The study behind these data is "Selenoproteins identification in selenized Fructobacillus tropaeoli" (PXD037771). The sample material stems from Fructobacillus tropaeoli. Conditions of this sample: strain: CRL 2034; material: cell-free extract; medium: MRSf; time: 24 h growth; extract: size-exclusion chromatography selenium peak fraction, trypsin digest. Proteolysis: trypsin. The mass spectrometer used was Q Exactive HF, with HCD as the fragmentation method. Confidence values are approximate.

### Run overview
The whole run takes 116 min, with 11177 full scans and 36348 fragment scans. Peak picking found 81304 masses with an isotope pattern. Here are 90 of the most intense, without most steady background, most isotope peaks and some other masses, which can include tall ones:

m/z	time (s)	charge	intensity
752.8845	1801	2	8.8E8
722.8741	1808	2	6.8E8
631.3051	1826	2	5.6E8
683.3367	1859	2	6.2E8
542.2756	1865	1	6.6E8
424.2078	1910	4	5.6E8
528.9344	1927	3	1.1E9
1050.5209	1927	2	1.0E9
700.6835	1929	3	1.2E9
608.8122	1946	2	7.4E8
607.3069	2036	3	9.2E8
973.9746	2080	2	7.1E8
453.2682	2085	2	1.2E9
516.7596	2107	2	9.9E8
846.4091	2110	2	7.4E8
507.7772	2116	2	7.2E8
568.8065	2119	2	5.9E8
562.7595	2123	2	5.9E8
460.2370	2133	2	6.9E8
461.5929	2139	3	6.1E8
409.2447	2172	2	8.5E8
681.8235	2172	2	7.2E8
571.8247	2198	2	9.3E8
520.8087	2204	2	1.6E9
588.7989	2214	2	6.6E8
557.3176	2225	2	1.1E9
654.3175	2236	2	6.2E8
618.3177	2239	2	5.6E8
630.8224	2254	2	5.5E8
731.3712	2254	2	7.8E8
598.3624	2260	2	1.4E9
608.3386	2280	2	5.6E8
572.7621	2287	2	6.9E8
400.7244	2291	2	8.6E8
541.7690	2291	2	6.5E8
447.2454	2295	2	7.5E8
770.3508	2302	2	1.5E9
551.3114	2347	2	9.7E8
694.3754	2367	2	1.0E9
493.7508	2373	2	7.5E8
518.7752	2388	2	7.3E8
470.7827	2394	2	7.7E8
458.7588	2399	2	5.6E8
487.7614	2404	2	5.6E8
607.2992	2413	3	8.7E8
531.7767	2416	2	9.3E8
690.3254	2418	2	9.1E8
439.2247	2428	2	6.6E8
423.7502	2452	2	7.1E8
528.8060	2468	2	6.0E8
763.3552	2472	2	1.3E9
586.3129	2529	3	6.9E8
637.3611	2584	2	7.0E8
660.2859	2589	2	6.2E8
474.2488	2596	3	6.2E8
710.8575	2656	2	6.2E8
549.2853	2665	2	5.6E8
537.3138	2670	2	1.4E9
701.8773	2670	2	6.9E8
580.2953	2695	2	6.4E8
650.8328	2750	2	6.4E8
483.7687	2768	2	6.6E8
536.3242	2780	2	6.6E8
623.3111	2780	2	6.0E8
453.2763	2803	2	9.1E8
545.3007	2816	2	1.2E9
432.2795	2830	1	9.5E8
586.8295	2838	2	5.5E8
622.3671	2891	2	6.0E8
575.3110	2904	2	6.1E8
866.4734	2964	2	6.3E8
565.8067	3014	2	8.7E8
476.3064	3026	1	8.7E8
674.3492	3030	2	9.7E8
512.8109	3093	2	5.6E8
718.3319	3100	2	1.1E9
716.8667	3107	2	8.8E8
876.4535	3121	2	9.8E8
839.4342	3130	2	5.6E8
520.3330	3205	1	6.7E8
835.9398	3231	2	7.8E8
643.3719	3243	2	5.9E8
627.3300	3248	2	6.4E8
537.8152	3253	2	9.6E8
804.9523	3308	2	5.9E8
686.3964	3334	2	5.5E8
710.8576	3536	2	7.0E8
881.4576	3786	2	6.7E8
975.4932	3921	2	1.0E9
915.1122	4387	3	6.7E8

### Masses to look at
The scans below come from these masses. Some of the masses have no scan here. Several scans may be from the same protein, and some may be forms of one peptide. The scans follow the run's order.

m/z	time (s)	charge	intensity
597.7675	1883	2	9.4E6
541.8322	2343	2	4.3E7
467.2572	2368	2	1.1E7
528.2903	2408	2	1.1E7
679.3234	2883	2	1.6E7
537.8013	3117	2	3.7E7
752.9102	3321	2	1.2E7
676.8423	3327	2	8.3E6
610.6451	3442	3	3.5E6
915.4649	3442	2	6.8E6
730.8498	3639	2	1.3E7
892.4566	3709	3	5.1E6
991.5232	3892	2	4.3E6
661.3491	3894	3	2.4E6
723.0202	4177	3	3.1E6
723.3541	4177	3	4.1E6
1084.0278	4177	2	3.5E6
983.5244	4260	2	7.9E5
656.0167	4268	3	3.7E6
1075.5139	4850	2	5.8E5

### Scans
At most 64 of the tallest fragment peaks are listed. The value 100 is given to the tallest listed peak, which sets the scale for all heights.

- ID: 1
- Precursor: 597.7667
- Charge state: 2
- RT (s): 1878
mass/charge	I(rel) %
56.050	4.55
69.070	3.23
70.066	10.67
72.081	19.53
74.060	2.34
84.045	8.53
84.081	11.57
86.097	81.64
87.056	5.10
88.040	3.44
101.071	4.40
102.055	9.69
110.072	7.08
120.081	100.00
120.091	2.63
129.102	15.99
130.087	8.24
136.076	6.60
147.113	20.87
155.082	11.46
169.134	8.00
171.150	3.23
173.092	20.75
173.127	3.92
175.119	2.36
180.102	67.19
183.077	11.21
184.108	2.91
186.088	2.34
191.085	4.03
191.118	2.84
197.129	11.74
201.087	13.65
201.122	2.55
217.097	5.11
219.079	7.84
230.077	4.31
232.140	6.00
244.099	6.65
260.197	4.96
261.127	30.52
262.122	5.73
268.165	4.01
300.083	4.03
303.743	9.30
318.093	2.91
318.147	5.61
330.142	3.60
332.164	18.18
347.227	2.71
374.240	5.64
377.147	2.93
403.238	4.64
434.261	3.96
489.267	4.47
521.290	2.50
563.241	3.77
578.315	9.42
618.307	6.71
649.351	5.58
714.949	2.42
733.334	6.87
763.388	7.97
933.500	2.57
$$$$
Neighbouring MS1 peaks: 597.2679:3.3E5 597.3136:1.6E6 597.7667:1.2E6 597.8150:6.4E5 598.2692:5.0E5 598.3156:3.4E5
First choice: EAFNDEDNIK
Conf.: 99%
Competing matches: nothing close
Fragment matches:
| m/z | ion |
|---|---|
| 147.113 | y1 |
| 260.197 | y2 |
| 374.240 | y3 |
| 489.267 | y4 |
| 618.307 | y5 |
| 733.334 | y6 |
| 201.087 | b2 |
| 129.102 | y1-H2O |
| 130.087 | y1-NH3 |
| 183.077 | b2-H2O |
| 330.142 | b3-H2O |
| 102.055 | a1 |
| 173.092 | a2 |
| 230.077 | internal-ND |
| 377.147 | internal-FND |
| 84.045 | imm E-H2O |
| 84.081 | imm K-NH3 |
| 86.097 | imm L/I |
| 87.056 | imm N |
| 88.040 | imm D |
| 120.081 | imm F |
Likely also present: IM[Oxidation]AVNAGSSSLK/2 at m/z 597.31, with b2 261.127, b3 332.164, y3 347.227, y4 434.261, y5 521.290, y6 578.315, y7 649.351, y10 933.500

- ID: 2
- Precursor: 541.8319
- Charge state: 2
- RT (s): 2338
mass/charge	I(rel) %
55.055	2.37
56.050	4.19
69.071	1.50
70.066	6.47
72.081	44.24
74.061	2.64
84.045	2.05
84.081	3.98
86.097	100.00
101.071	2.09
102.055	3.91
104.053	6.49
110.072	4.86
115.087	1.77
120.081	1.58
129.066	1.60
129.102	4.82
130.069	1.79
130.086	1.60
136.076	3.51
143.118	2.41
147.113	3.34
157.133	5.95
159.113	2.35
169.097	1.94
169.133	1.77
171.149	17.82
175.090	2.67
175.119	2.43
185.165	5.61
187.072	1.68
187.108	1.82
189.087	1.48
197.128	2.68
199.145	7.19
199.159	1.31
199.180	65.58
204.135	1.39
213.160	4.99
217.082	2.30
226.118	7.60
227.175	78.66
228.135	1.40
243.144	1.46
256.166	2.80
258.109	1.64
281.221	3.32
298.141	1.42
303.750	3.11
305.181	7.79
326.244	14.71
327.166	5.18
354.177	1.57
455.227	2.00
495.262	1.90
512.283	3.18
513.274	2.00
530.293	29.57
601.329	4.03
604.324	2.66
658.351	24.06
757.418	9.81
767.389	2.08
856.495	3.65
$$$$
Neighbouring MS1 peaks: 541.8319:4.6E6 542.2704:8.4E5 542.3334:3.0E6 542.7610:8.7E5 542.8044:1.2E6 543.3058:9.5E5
First choice: ILVVGAPQTGK
Conf.: 99%
Competing matches: nothing close
Fragment matches:
| m/z | ion |
|---|---|
| 147.113 | y1 |
| 204.135 | y2 |
| 305.181 | y3 |
| 530.293 | y5 |
| 601.329 | y6 |
| 658.351 | y7 |
| 757.418 | y8 |
| 856.495 | y9 |
| 227.175 | b2 |
| 326.244 | b3 |
| 129.102 | y1-H2O |
| 130.086 | y1-NH3 |
| 187.108 | y2-NH3 |
| 512.283 | y5-H2O |
| 199.180 | a2 |
| 129.066 | internal-GA |
| 169.097 | internal-AP |
| 171.149 | internal-VV-CO |
| 185.165 | internal-LV-CO |
| 199.145 | internal-VV |
| 213.160 | internal-LV |
| 226.118 | internal-PQ |
| 228.135 | internal-VGA |
| 256.166 | internal-VVG |
| 327.166 | internal-PQT |
| 354.177 | internal-GAPQ |
| 70.066 | imm P |
| 72.081 | imm V |
| 74.061 | imm T |
| 84.045 | imm Q-NH3 |
| 84.081 | imm K-NH3 |
| 86.097 | imm L/I |
| 101.071 | imm Q |

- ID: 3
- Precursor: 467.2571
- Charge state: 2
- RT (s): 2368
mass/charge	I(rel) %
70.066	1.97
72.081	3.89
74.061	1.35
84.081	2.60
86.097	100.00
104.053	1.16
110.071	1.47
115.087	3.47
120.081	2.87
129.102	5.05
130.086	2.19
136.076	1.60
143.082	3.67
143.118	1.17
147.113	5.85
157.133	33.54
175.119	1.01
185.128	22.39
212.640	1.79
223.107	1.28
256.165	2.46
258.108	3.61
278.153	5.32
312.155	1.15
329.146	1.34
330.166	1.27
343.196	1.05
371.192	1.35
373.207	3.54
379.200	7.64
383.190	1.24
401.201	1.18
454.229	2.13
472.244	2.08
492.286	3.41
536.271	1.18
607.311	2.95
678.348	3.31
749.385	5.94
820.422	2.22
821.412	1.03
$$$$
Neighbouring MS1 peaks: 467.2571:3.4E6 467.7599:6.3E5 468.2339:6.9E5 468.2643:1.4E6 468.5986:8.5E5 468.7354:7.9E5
First choice: LAAADLTMK
Conf.: 99%
Competing matches: nothing close
Fragment matches:
| m/z | ion |
|---|---|
| 147.113 | y1 |
| 278.153 | y2 |
| 379.200 | y3 |
| 492.286 | y4 |
| 607.311 | y5 |
| 678.348 | y6 |
| 749.385 | y7 |
| 820.422 | y8 |
| 185.128 | b2 |
| 256.165 | b3 |
| 129.102 | y1-H2O |
| 130.086 | y1-NH3 |
| 157.133 | a2 |
| 115.087 | internal-AA-CO |
| 143.082 | internal-AA |
| 258.108 | internal-AAD |
| 312.155 | internal-DLT-H2O |
| 329.146 | internal-AAAD |
| 330.166 | internal-DLT |
| 371.192 | internal-AADL |
| 401.201 | internal-ADLT |
| 74.061 | imm T |
| 84.081 | imm K-NH3 |
| 86.097 | imm L/I |
| 104.053 | imm M |

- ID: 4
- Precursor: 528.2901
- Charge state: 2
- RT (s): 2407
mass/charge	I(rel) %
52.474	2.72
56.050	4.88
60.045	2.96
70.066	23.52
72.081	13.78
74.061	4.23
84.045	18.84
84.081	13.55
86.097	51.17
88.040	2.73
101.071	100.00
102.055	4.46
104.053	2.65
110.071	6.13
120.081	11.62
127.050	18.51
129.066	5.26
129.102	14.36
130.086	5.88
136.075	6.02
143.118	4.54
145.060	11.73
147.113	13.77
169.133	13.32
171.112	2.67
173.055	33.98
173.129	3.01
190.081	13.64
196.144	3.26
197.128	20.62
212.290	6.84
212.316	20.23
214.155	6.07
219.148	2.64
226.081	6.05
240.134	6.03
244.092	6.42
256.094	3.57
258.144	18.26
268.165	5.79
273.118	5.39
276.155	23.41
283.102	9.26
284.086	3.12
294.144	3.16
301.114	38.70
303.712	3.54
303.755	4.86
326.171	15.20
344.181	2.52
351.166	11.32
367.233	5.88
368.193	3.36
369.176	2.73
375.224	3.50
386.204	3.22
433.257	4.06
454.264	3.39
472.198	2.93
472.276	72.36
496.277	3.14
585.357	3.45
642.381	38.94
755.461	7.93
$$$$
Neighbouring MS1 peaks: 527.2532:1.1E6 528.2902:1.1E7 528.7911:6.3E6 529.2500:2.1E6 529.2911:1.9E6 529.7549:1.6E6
First choice: GDQIGLPVEK
Conf.: 99%
Competing matches: nothing close
Fragment matches:
| m/z | ion |
|---|---|
| 147.113 | y1 |
| 276.155 | y2 |
| 375.224 | y3 |
| 472.276 | y4 |
| 585.357 | y5 |
| 642.381 | y6 |
| 755.461 | y7 |
| 173.055 | b2 |
| 301.114 | b3 |
| 129.102 | y1-H2O |
| 130.086 | y1-NH3 |
| 258.144 | y2-H2O |
| 454.264 | y4-H2O |
| 433.257 | y8-H2O^2 |
| 283.102 | b3-H2O |
| 284.086 | b3-NH3 |
| 145.060 | a2 |
| 273.118 | a3 |
| 143.118 | internal-IG-CO |
| 169.133 | internal-PV-CO |
| 171.112 | internal-IG |
| 197.128 | internal-PV |
| 244.092 | internal-DQ |
| 268.165 | internal-GLP |
| 326.171 | internal-PVE |
| 367.233 | internal-GLPV |
| 70.066 | imm P |
| 72.081 | imm V |
| 84.045 | imm E-H2O |
| 84.081 | imm K-NH3 |
| 86.097 | imm L/I |
| 88.040 | imm D |
| 101.071 | imm Q |
| 102.055 | imm E |

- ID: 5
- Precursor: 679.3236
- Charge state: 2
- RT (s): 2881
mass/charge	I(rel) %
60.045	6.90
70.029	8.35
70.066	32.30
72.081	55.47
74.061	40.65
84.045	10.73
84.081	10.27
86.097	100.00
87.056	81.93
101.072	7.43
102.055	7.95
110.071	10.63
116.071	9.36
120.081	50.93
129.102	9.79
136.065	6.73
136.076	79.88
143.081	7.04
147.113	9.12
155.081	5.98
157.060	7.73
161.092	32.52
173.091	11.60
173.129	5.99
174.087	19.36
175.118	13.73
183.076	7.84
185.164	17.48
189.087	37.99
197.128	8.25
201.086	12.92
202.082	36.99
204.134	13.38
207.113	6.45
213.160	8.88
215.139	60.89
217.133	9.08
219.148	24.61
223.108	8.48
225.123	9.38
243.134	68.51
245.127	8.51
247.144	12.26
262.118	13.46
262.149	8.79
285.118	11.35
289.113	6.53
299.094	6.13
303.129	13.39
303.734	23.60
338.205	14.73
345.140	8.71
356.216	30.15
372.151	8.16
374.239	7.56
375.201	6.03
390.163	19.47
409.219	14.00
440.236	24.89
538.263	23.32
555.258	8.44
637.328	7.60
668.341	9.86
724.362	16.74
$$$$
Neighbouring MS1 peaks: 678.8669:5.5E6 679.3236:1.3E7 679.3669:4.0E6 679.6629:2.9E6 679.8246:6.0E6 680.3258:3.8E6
First choice: TSNSPFSVEFSR
Conf.: 99%
Competing matches: nothing close
Fragment matches:
| m/z | ion |
|---|---|
| 175.118 | y1 |
| 262.149 | y2 |
| 409.219 | y3 |
| 538.263 | y4 |
| 637.328 | y5 |
| 724.362 | y6 |
| 189.087 | b2 |
| 303.129 | b3 |
| 390.163 | b4 |
| 245.127 | y2-NH3 |
| 285.118 | b3-H2O |
| 372.151 | b4-H2O |
| 74.061 | a1 |
| 161.092 | a2 |
| 289.113 | internal-SNS |
| 60.045 | imm S |
| 70.066 | imm P |
| 72.081 | imm V |
| 84.045 | imm E-H2O |
| 87.056 | imm N |
| 102.055 | imm E |
| 120.081 | imm F |

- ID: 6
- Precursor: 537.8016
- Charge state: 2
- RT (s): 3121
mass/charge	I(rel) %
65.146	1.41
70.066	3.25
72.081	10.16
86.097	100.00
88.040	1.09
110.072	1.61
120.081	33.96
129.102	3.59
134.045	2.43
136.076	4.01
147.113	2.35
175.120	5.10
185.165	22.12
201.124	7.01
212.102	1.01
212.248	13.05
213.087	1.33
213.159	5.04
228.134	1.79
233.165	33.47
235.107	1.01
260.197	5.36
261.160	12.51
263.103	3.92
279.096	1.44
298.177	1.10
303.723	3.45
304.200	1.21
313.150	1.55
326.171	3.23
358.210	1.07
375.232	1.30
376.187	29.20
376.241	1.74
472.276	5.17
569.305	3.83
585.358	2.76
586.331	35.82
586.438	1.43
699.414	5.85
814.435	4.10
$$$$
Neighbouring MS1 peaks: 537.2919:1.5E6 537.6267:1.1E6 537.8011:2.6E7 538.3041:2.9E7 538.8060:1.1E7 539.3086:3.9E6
First choice: LFDIPNTVR
Conf.: 99%
Competing matches: nothing close
Fragment matches:
| m/z | ion |
|---|---|
| 175.120 | y1 |
| 375.232 | y3 |
| 699.414 | y6 |
| 814.435 | y7 |
| 261.160 | b2 |
| 376.187 | b3 |
| 586.331 | b5 |
| 358.210 | y3-NH3 |
| 569.305 | y5-NH3 |
| 233.165 | a2 |
| 201.124 | internal-TV |
| 212.102 | internal-PN |
| 235.107 | internal-FD-CO |
| 263.103 | internal-FD |
| 313.150 | internal-PNT |
| 326.171 | internal-DIP |
| 70.066 | imm P |
| 72.081 | imm V |
| 86.097 | imm L/I |
| 88.040 | imm D |
| 120.081 | imm F |

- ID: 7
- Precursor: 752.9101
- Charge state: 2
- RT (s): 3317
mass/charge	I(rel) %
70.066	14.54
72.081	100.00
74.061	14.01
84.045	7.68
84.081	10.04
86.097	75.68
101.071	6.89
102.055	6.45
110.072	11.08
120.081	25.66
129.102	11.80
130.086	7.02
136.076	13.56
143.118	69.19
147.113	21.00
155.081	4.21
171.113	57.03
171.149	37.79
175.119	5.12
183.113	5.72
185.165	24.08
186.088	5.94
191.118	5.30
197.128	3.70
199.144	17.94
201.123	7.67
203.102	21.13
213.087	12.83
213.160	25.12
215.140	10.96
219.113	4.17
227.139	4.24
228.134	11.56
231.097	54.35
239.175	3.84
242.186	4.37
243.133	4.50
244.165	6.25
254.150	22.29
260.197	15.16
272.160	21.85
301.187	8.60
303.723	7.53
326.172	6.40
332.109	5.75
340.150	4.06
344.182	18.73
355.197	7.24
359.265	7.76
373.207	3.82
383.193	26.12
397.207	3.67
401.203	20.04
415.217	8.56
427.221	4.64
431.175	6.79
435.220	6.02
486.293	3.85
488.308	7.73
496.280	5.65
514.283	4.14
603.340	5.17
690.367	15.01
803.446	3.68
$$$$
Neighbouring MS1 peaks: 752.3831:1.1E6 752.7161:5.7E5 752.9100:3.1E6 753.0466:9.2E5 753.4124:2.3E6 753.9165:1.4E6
First choice: AVTELTSISDEVLK
Conf.: 99%
Competing matches: nothing close
Fragment matches:
| m/z | ion |
|---|---|
| 147.113 | y1 |
| 260.197 | y2 |
| 359.265 | y3 |
| 488.308 | y4 |
| 603.340 | y5 |
| 690.367 | y6 |
| 803.446 | y7 |
| 171.113 | b2 |
| 272.160 | b3 |
| 401.203 | b4 |
| 514.283 | b5 |
| 129.102 | y1-H2O |
| 130.086 | y1-NH3 |
| 242.186 | y2-H2O |
| 254.150 | b3-H2O |
| 383.193 | b4-H2O |
| 496.280 | b5-H2O |
| 143.118 | a2 |
| 244.165 | a3 |
| 373.207 | a4 |
| 486.293 | a5 |
| 183.113 | internal-VT-H2O |
| 185.165 | internal-VL-CO |
| 197.128 | internal-LT-H2O |
| 201.123 | internal-VT |
| 203.102 | internal-TE-CO |
| 213.087 | internal-TE-H2O |
| 213.160 | internal-VL |
| 215.140 | internal-LT |
| 231.097 | internal-TE |
| 243.133 | internal-EL |
| 326.172 | internal-TEL-H2O |
| 332.109 | internal-SDE |
| 344.182 | internal-TEL |
| 431.175 | internal-SDEV |
| 72.081 | imm V |
| 74.061 | imm T |
| 84.045 | imm E-H2O |
| 84.081 | imm K-NH3 |
| 86.097 | imm L/I |
| 102.055 | imm E |

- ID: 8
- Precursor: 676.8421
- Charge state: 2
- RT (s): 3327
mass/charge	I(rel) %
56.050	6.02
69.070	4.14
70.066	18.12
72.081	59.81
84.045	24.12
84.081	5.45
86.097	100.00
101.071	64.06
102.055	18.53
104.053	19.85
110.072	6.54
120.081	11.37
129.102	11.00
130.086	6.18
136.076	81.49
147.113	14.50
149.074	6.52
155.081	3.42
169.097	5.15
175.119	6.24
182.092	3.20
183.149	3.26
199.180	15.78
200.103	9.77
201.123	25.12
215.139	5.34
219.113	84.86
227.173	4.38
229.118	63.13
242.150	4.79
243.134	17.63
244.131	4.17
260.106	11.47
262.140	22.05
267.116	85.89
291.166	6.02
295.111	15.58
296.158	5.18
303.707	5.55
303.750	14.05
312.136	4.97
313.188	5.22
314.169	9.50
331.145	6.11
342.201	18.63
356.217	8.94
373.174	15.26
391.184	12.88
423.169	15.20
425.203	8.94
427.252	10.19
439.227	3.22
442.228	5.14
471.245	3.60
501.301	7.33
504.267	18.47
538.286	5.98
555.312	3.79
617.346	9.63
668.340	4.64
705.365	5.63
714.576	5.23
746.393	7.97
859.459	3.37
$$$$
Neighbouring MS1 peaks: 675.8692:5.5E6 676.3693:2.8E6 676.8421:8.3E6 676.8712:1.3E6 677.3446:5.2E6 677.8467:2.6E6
First choice: YMQALEIIEDK
Conf.: 99%
Competing matches: nothing close
Fragment matches:
| m/z | ion |
|---|---|
| 147.113 | y1 |
| 262.140 | y2 |
| 391.184 | y3 |
| 504.267 | y4 |
| 617.346 | y5 |
| 746.393 | y6 |
| 295.111 | b2 |
| 423.169 | b3 |
| 129.102 | y1-H2O |
| 130.086 | y1-NH3 |
| 244.131 | y2-H2O |
| 373.174 | y3-H2O |
| 267.116 | a2 |
| 199.180 | internal-II-CO |
| 200.103 | internal-QA |
| 215.139 | internal-LE-CO |
| 227.173 | internal-II |
| 243.134 | internal-LE |
| 260.106 | internal-MQ |
| 313.188 | internal-QAL |
| 314.169 | internal-ALE |
| 331.145 | internal-MQA |
| 356.217 | internal-LEI |
| 427.252 | internal-ALEI |
| 442.228 | internal-QALE |
| 471.245 | internal-IIED |
| 84.045 | imm E-H2O |
| 84.081 | imm K-NH3 |
| 86.097 | imm L/I |
| 101.071 | imm Q |
| 102.055 | imm E |
| 104.053 | imm M |
| 136.076 | imm Y |

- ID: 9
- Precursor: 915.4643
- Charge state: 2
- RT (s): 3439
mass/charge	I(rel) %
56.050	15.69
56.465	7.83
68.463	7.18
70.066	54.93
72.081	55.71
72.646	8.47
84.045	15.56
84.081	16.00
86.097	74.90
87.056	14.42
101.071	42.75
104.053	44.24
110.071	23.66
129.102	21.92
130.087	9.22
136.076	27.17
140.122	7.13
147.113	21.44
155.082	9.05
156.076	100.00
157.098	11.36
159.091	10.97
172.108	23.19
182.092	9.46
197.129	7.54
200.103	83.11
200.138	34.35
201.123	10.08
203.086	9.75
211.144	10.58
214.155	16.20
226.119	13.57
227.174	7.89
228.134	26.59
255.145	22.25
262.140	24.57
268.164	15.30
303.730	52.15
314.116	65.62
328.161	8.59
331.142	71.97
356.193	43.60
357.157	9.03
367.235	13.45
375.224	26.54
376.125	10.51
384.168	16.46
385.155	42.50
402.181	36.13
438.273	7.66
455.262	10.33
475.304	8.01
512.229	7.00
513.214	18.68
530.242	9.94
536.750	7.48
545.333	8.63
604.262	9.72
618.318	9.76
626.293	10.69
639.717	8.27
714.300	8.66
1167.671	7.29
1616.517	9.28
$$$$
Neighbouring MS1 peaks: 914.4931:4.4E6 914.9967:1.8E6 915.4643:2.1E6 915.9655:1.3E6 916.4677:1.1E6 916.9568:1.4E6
First choice: QAMAQIGQLGVDYVTVH
Conf.: 99%
Competing matches: nothing close
Fragment matches:
| m/z | ion |
|---|---|
| 156.076 | y1 |
| 255.145 | y2 |
| 356.193 | y3 |
| 455.262 | y4 |
| 618.318 | y5 |
| 200.103 | b2 |
| 331.142 | b3 |
| 402.181 | b4 |
| 530.242 | b5 |
| 182.092 | b2-H2O |
| 314.116 | b3-NH3 |
| 384.168 | b4-H2O |
| 385.155 | b4-NH3 |
| 512.229 | b5-H2O |
| 513.214 | b5-NH3 |
| 626.293 | b6-NH3 |
| 101.071 | a1 |
| 172.108 | a2 |
| 129.102 | internal-GV-CO |
| 157.098 | internal-GV |
| 201.123 | internal-VT |
| 203.086 | internal-AM |
| 72.081 | imm V |
| 84.045 | imm Q-NH3 |
| 86.097 | imm L/I |
| 104.053 | imm M |
| 110.071 | imm H |
| 136.076 | imm Y |

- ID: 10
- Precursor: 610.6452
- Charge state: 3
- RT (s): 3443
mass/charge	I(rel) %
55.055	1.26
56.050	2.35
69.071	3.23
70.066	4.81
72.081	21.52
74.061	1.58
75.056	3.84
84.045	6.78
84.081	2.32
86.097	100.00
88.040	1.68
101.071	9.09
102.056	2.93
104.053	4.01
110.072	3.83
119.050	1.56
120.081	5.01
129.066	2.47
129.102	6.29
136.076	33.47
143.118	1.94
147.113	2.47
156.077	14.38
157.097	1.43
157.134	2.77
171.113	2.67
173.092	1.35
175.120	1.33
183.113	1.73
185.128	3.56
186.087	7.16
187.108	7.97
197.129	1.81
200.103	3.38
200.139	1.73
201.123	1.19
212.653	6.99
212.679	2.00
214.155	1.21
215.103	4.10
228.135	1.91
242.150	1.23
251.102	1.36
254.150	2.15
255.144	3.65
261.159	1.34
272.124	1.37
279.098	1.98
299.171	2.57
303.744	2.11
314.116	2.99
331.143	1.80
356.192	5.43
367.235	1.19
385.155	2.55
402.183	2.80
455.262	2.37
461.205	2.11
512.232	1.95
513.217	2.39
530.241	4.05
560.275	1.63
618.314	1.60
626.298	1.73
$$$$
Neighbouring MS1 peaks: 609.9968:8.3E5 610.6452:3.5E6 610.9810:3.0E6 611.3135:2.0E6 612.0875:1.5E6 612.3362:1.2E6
The same neutral mass as scan 9, at another charge and at about the same time. The peaks in common include that scan's b3, b4, b5, y1, y2, y3, y4 and y5.
First choice: QAMAQIGQLGVDYVTVH
Conf.: 99%
Competing matches: nothing close
Fragment matches:
| m/z | ion |
|---|---|
| 156.077 | y1 |
| 255.144 | y2 |
| 356.192 | y3 |
| 455.262 | y4 |
| 228.135 | y4^2 |
| 618.314 | y5 |
| 200.103 | b2 |
| 331.143 | b3 |
| 402.183 | b4 |
| 530.241 | b5 |
| 314.116 | b3-NH3 |
| 385.155 | b4-NH3 |
| 512.232 | b5-H2O |
| 513.217 | b5-NH3 |
| 626.298 | b6-NH3 |
| 101.071 | a1 |
| 129.102 | internal-GV-CO |
| 143.118 | internal-IG-CO |
| 157.097 | internal-GV |
| 171.113 | internal-IG |
| 183.113 | internal-VT-H2O |
| 186.087 | internal-GQ |
| 187.108 | internal-VD-CO |
| 201.123 | internal-VT |
| 214.155 | internal-QI-CO |
| 215.103 | internal-VD |
| 242.150 | internal-QI |
| 251.102 | internal-DY-CO |
| 272.124 | internal-GVD |
| 279.098 | internal-DY |
| 299.171 | internal-QIG |
| 72.081 | imm V |
| 74.061 | imm T |
| 84.045 | imm Q-NH3 |
| 86.097 | imm L/I |
| 88.040 | imm D |
| 104.053 | imm M |
| 110.072 | imm H |
| 136.076 | imm Y |

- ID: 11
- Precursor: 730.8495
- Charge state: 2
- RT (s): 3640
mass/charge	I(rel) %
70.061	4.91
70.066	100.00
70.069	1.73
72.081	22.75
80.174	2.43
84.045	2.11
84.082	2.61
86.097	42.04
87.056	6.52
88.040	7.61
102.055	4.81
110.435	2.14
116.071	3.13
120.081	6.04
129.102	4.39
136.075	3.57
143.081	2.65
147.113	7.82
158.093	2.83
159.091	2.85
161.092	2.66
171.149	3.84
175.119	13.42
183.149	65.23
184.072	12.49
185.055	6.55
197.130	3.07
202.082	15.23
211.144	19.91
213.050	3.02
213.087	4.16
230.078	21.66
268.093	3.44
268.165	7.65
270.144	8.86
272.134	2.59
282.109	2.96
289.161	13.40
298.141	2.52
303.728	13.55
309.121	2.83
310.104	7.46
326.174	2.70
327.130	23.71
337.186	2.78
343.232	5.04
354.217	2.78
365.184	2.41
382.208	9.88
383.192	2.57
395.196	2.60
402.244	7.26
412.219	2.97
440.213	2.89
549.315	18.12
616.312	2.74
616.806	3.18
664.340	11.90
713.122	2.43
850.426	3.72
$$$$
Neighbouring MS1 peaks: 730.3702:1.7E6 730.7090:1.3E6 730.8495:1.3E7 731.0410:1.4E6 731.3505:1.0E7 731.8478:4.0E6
First choice: NDPLGNWDFINR
Conf.: 99%
Competing matches: nothing close
Fragment matches:
| m/z | ion |
|---|---|
| 175.119 | y1 |
| 289.161 | y2 |
| 402.244 | y3 |
| 549.315 | y4 |
| 664.340 | y5 |
| 850.426 | y6 |
| 616.312 | y10^2 |
| 230.078 | b2 |
| 327.130 | b3 |
| 440.213 | b4 |
| 158.093 | y1-NH3 |
| 272.134 | y2-NH3 |
| 213.050 | b2-NH3 |
| 309.121 | b3-H2O |
| 310.104 | b3-NH3 |
| 87.056 | a1 |
| 202.082 | a2 |
| 412.219 | a4 |
| 183.149 | internal-PL-CO |
| 211.144 | internal-PL |
| 213.087 | internal-DP |
| 268.165 | internal-PLG |
| 382.208 | internal-PLGN |
| 383.192 | internal-DPLG |
| 70.066 | imm P |
| 86.097 | imm L/I |
| 88.040 | imm D |
| 120.081 | imm F |
| 159.091 | imm W |

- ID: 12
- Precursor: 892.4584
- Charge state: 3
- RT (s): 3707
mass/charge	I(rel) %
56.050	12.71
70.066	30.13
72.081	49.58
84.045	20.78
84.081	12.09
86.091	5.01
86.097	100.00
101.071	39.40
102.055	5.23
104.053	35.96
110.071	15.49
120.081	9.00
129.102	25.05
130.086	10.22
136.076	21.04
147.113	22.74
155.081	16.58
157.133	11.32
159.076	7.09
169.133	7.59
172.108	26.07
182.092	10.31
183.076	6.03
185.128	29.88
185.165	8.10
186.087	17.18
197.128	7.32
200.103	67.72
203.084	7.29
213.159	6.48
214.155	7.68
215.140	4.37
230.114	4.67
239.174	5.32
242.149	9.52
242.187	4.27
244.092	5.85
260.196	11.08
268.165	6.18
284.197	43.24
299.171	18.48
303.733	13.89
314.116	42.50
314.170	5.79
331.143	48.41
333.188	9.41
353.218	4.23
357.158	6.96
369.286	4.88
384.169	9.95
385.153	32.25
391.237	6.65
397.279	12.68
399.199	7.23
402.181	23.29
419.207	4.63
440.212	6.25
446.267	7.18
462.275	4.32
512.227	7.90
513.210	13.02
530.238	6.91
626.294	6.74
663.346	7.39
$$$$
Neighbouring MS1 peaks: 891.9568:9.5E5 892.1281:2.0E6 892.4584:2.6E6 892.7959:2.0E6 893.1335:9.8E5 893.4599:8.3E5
First choice: QAMAQIGQLGVDYVTVHSLGGSAMLK as its M+1 isotope
Conf.: 55%
Competing matches: QAMAQIGQ[Deamidated]LGVDYVTVHSLGGSAMLK (prob. 35%)
A deamidated peptide is hard to tell from a heavier isotope of the unmodified one.
Fragment matches for the first candidate:
| m/z | ion |
|---|---|
| 147.113 | y1 |
| 260.196 | y2 |
| 391.237 | y3 |
| 462.275 | y4 |
| 663.346 | y7 |
| 200.103 | b2 |
| 331.143 | b3 |
| 402.181 | b4 |
| 530.238 | b5 |
| 129.102 | y1-H2O |
| 130.086 | y1-NH3 |
| 242.187 | y2-H2O |
| 182.092 | b2-H2O |
| 183.076 | b2-NH3 |
| 314.116 | b3-NH3 |
| 384.169 | b4-H2O |
| 385.153 | b4-NH3 |
| 512.227 | b5-H2O |
| 513.210 | b5-NH3 |
| 626.294 | b6-NH3 |
| 101.071 | a1 |
| 172.108 | a2 |
| 159.076 | internal-SA |
| 186.087 | internal-GQ |
| 203.084 | internal-AM |
| 214.155 | internal-QI-CO |
| 242.149 | internal-QI |
| 299.171 | internal-QIG |
| 72.081 | imm V |
| 84.045 | imm Q-NH3 |
| 84.081 | imm K-NH3 |
| 86.097 | imm L/I |
| 104.053 | imm M |
| 110.071 | imm H |
| 136.076 | imm Y |

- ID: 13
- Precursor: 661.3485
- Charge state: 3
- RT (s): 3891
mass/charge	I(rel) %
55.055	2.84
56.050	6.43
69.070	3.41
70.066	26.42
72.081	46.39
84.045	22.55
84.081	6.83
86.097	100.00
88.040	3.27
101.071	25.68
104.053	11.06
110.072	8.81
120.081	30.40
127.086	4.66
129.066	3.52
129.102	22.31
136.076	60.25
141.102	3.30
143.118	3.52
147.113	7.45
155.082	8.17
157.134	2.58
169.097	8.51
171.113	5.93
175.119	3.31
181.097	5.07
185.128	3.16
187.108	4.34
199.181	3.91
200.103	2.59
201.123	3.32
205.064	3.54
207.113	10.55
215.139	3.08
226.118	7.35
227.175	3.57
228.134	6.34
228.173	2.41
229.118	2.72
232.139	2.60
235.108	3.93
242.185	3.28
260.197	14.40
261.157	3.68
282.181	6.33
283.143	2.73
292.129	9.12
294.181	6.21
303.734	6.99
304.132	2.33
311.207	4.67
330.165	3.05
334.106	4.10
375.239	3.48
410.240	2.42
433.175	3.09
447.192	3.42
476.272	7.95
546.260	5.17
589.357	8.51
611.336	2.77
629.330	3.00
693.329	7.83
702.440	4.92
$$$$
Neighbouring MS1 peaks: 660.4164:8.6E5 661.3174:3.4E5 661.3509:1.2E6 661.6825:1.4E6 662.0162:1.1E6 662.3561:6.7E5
First choice: VGM[Oxidation]ELFYQAGPAIITDLK
Conf.: 99%
Competing matches: nothing close
Fragment matches:
| m/z | ion |
|---|---|
| 147.113 | y1 |
| 260.197 | y2 |
| 476.272 | y4 |
| 589.357 | y5 |
| 702.440 | y6 |
| 304.132 | b3 |
| 433.175 | b4 |
| 546.260 | b5 |
| 693.329 | b6 |
| 242.185 | y2-H2O |
| 629.330 | b6-CH4SO |
| 129.102 | a2 |
| 127.086 | internal-GP-CO |
| 129.066 | internal-AG |
| 141.102 | internal-PA-CO |
| 155.082 | internal-GP |
| 157.134 | internal-AI-CO |
| 169.097 | internal-PA |
| 185.128 | internal-AI |
| 199.181 | internal-II-CO |
| 200.103 | internal-QA |
| 201.123 | internal-DL-CO |
| 205.064 | internal-GM[Oxidation] |
| 215.139 | internal-IT |
| 226.118 | internal-AGP |
| 227.175 | internal-II |
| 229.118 | internal-DL |
| 282.181 | internal-PAI |
| 292.129 | internal-YQ |
| 330.165 | internal-ITD |
| 334.106 | internal-GM[Oxidation]E |
| 447.192 | internal-GM[Oxidation]EL |
| 70.066 | imm P |
| 72.081 | imm V |
| 84.045 | imm E-H2O |
| 84.081 | imm K-NH3 |
| 86.097 | imm L/I |
| 88.040 | imm D |
| 101.071 | imm Q |
| 104.053 | imm M |
| 120.081 | imm F |
| 136.076 | imm Y |

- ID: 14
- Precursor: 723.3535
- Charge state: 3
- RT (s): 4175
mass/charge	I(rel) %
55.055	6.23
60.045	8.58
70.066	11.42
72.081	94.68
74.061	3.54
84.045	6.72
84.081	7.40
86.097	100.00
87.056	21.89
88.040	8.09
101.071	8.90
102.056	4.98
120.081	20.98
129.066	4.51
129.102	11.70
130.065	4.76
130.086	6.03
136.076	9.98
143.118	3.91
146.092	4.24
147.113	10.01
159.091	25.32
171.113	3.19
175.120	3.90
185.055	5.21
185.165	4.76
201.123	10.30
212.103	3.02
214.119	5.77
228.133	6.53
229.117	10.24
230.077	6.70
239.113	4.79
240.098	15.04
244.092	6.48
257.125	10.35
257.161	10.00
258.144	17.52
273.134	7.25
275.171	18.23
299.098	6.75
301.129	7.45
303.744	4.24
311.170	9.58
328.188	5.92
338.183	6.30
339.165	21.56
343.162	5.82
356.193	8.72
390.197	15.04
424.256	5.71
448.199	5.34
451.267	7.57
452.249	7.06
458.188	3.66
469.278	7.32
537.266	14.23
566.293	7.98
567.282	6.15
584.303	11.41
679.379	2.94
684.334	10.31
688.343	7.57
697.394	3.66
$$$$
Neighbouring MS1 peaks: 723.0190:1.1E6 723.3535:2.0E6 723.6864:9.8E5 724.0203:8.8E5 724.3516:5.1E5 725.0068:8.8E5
First choice: QQVIDLNDSAVNWFFDQK as its M+1 isotope
Conf.: 95%
Competing matches: nothing close
Fragment matches:
| m/z | ion |
|---|---|
| 147.113 | y1 |
| 74.061 | y1^2 |
| 275.171 | y2 |
| 390.197 | y3 |
| 537.266 | y4 |
| 684.334 | y5 |
| 257.125 | b2 |
| 356.193 | b3 |
| 469.278 | b4 |
| 584.303 | b5 |
| 697.394 | b6 |
| 129.102 | y1-H2O |
| 130.086 | y1-NH3 |
| 257.161 | y2-H2O |
| 258.144 | y2-NH3 |
| 239.113 | b2-H2O |
| 240.098 | b2-NH3 |
| 338.183 | b3-H2O |
| 339.165 | b3-NH3 |
| 451.267 | b4-H2O |
| 452.249 | b4-NH3 |
| 566.293 | b5-H2O |
| 567.282 | b5-NH3 |
| 679.379 | b6-H2O |
| 101.071 | a1 |
| 143.118 | internal-AV-CO |
| 171.113 | internal-AV |
| 201.123 | internal-ID-CO |
| 214.119 | internal-VN |
| 228.133 | internal-QV |
| 229.117 | internal-ID |
| 230.077 | internal-ND |
| 244.092 | internal-DQ |
| 273.134 | internal-NW-CO |
| 301.129 | internal-NW |
| 328.188 | internal-VID |
| 343.162 | internal-DLN |
| 448.199 | internal-NWF |
| 458.188 | internal-DLND |
| 60.045 | imm S |
| 72.081 | imm V |
| 84.045 | imm Q-NH3 |
| 84.081 | imm K-NH3 |
| 86.097 | imm L/I |
| 87.056 | imm N |
| 88.040 | imm D |
| 120.081 | imm F |
| 159.091 | imm W |

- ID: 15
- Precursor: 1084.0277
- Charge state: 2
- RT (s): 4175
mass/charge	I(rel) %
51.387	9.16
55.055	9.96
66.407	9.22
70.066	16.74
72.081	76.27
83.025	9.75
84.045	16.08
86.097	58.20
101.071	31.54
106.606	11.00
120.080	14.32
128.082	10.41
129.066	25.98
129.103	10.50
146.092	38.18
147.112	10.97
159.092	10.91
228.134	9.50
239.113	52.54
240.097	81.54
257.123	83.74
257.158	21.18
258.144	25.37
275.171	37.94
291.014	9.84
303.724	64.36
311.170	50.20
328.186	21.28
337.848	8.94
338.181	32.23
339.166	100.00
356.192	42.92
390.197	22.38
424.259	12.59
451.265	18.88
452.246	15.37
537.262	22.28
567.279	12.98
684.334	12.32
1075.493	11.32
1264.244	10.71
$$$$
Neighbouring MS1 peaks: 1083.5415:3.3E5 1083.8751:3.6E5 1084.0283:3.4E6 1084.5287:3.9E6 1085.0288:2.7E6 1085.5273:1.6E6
First choice: QQVIDLNDSAVNWFFDQK
Conf.: 90%
Competing matches: nothing close
Fragment matches:
| m/z | ion |
|---|---|
| 147.112 | y1 |
| 275.171 | y2 |
| 390.197 | y3 |
| 537.262 | y4 |
| 684.334 | y5 |
| 257.123 | b2 |
| 356.192 | b3 |
| 129.103 | y1-H2O |
| 257.158 | y2-H2O |
| 258.144 | y2-NH3 |
| 239.113 | b2-H2O |
| 240.097 | b2-NH3 |
| 338.181 | b3-H2O |
| 339.166 | b3-NH3 |
| 451.265 | b4-H2O |
| 452.246 | b4-NH3 |
| 567.279 | b5-NH3 |
| 101.071 | a1 |
| 228.134 | internal-QV |
| 328.186 | internal-VID |
| 72.081 | imm V |
| 84.045 | imm Q-NH3 |
| 86.097 | imm L/I |
| 120.080 | imm F |
| 159.092 | imm W |

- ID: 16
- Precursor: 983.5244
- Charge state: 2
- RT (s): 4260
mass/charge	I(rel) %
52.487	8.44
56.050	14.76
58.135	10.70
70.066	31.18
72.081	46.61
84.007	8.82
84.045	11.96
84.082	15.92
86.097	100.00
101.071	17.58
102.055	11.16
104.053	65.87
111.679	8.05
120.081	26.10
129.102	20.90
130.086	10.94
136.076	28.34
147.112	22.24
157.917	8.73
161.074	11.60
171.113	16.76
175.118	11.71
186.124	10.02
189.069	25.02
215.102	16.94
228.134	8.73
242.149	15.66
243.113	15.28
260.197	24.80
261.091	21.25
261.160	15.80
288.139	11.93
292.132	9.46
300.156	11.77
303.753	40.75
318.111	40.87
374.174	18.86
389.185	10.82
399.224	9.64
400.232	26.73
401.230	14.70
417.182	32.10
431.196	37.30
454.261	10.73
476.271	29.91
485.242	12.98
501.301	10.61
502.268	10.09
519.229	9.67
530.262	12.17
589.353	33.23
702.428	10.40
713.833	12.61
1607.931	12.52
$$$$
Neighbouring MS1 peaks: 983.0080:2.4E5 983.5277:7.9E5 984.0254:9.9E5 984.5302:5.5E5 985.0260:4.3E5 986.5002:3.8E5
Against scan 13, this peptide measures about 15.99 Da lighter. Shared peaks include scan 13's y1, y2, y4 and y5. Shifted by that mass: scan 13's b3 to 288.139, b4 to 417.182, b5 to 530.262.
First choice: VGMELFYQAGPAIITDLK
Conf.: 90%
Competing matches: nothing close
Fragment matches:
| m/z | ion |
|---|---|
| 147.112 | y1 |
| 260.197 | y2 |
| 476.271 | y4 |
| 589.353 | y5 |
| 288.139 | b3 |
| 417.182 | b4 |
| 530.262 | b5 |
| 130.086 | y1-NH3 |
| 129.102 | a2 |
| 389.185 | a4 |
| 502.268 | a5 |
| 161.074 | internal-GM-CO |
| 189.069 | internal-GM |
| 261.091 | internal-ME |
| 261.160 | internal-LF |
| 318.111 | internal-GME |
| 374.174 | internal-MEL |
| 431.196 | internal-GMEL |
| 70.066 | imm P |
| 72.081 | imm V |
| 84.045 | imm E-H2O |
| 84.082 | imm K-NH3 |
| 86.097 | imm L/I |
| 101.071 | imm Q |
| 102.055 | imm E |
| 104.053 | imm M |
| 120.081 | imm F |
| 136.076 | imm Y |

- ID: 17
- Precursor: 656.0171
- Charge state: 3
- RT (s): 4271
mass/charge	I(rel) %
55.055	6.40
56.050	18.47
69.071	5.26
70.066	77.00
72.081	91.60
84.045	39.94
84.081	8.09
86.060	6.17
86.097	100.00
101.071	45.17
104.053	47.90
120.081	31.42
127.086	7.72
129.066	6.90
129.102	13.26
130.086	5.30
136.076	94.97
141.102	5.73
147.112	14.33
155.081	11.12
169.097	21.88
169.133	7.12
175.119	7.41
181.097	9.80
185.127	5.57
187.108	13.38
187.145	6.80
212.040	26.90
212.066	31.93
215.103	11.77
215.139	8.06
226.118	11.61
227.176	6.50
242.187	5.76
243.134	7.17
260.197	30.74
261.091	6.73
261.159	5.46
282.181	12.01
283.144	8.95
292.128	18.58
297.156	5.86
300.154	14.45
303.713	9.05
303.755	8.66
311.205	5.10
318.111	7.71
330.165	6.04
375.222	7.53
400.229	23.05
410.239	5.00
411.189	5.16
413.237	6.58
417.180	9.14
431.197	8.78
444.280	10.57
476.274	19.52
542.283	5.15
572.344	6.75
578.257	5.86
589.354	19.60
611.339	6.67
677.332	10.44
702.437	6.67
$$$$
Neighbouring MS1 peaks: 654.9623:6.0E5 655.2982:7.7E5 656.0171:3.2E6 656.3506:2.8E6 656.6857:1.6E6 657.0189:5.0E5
Same neutral mass as scan 16, at another charge and at about the same time. The peaks in common include that scan's b4, y1, y2, y4 and y5.
First choice: VGMELFYQAGPAIITDLK
Conf.: 90%
Competing matches: nothing close
Fragment matches:
| m/z | ion |
|---|---|
| 147.112 | y1 |
| 260.197 | y2 |
| 375.222 | y3 |
| 476.274 | y4 |
| 589.354 | y5 |
| 702.437 | y6 |
| 417.180 | b4 |
| 677.332 | b6 |
| 130.086 | y1-NH3 |
| 242.187 | y2-H2O |
| 129.102 | a2 |
| 127.086 | internal-GP-CO |
| 129.066 | internal-AG |
| 141.102 | internal-PA-CO |
| 155.081 | internal-GP |
| 169.097 | internal-PA |
| 185.127 | internal-AI |
| 187.145 | internal-IT-CO |
| 215.139 | internal-IT |
| 226.118 | internal-AGP |
| 227.176 | internal-II |
| 243.134 | internal-EL |
| 261.091 | internal-ME |
| 261.159 | internal-LF |
| 282.181 | internal-PAI |
| 292.128 | internal-YQ |
| 297.156 | internal-AGPA |
| 318.111 | internal-GME |
| 330.165 | internal-ITD |
| 431.197 | internal-GMEL |
| 611.339 | internal-PAIITD |
| 70.066 | imm P |
| 72.081 | imm V |
| 84.045 | imm E-H2O |
| 84.081 | imm K-NH3 |
| 86.097 | imm L/I |
| 101.071 | imm Q |
| 104.053 | imm M |
| 120.081 | imm F |
| 136.076 | imm Y |

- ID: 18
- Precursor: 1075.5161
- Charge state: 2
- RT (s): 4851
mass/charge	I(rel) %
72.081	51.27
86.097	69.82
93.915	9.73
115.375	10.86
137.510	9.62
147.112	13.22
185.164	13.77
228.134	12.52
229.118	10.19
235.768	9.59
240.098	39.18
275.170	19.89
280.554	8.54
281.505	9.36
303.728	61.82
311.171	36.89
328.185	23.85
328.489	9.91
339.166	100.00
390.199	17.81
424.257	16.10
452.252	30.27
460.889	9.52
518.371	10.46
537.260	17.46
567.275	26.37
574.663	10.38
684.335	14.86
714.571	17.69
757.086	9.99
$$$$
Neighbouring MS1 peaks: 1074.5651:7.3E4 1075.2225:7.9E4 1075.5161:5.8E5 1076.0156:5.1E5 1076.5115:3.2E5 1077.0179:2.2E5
Compared with scan 15, this peptide measures about 17.02 Da lighter. The peaks in common include that scan's y1, y2, y3, y4 and y5. Moved by the same mass: scan 15's b2 to 240.098, b3 to 339.166.
First choice: [Gln->pyro-Glu]-QQVIDLNDSAVNWFFDQK
Conf.: 99%
Competing matches: nothing close
Fragment matches:
| m/z | ion |
|---|---|
| 147.112 | y1 |
| 275.170 | y2 |
| 390.199 | y3 |
| 537.260 | y4 |
| 684.335 | y5 |
| 240.098 | b2 |
| 339.166 | b3 |
| 452.252 | b4 |
| 567.275 | b5 |
| 311.171 | a3 |
| 424.257 | a4 |
| 228.134 | internal-QV |
| 229.118 | internal-ID |
| 328.185 | internal-VID |
| 72.081 | imm V |
| 86.097 | imm L/I |

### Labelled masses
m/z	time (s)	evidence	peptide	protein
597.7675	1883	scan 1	EAFNDEDNIK	nadR
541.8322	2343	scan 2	ILVVGAPQTGK	nadR
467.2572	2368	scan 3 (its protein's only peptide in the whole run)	LAAADLTMK	proB (rests on one peptide)
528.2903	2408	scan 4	GDQIGLPVEK	nadR
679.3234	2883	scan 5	TSNSPFSVEFSR	nadR
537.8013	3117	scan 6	LFDIPNTVR	pyrF
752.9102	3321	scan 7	AVTELTSISDEVLK	pyrF
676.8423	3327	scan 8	YMQALEIIEDK	nadR
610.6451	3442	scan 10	QAMAQIGQLGVDYVTVH	pyrF
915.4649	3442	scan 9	QAMAQIGQLGVDYVTVH	pyrF
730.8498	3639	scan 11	NDPLGNWDFINR	nadR
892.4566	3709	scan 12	QAMAQIGQLGVDYVTVHSLGGSAMLK as its M+1 isotope (uncertain)	pyrF
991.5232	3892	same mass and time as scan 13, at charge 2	VGM[Oxidation]ELFYQAGPAIITDLK	pyrF
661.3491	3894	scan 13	VGM[Oxidation]ELFYQAGPAIITDLK	pyrF
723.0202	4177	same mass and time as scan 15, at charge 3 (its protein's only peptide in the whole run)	QQVIDLNDSAVNWFFDQK	Pore-forming protein (A0ABN9YJT5) (rests on one peptide)
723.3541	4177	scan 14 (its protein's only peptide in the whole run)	QQVIDLNDSAVNWFFDQK as its M+1 isotope	Pore-forming protein (A0ABN9YJT5) (rests on one peptide)
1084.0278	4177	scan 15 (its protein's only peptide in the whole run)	QQVIDLNDSAVNWFFDQK	Pore-forming protein (A0ABN9YJT5) (rests on one peptide)
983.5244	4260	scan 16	VGMELFYQAGPAIITDLK	pyrF
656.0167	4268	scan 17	VGMELFYQAGPAIITDLK	pyrF
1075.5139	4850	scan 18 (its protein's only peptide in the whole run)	[Gln->pyro-Glu]-QQVIDLNDSAVNWFFDQK	Pore-forming protein (A0ABN9YJT5) (rests on one peptide)

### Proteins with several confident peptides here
- Scans 1, 2, 4, 5, 8 and 11: 6 peptides of NAD metabolism ATPase/kinase (nadR, A0A3F3H6I5). These scans cover residues 56-65, 72-81, 161-172, 182-192, 202-213 and 353-363 of its 371 residues.
- Scans 6, 7, 9, 10, 12, 13, 16 and 17: 5 peptides of Orotidine 5'-phosphate decarboxylase (pyrF, A0A3F3GZI9). These scans cover residues 34-51, 63-97 and 119-132 of its 237 residues.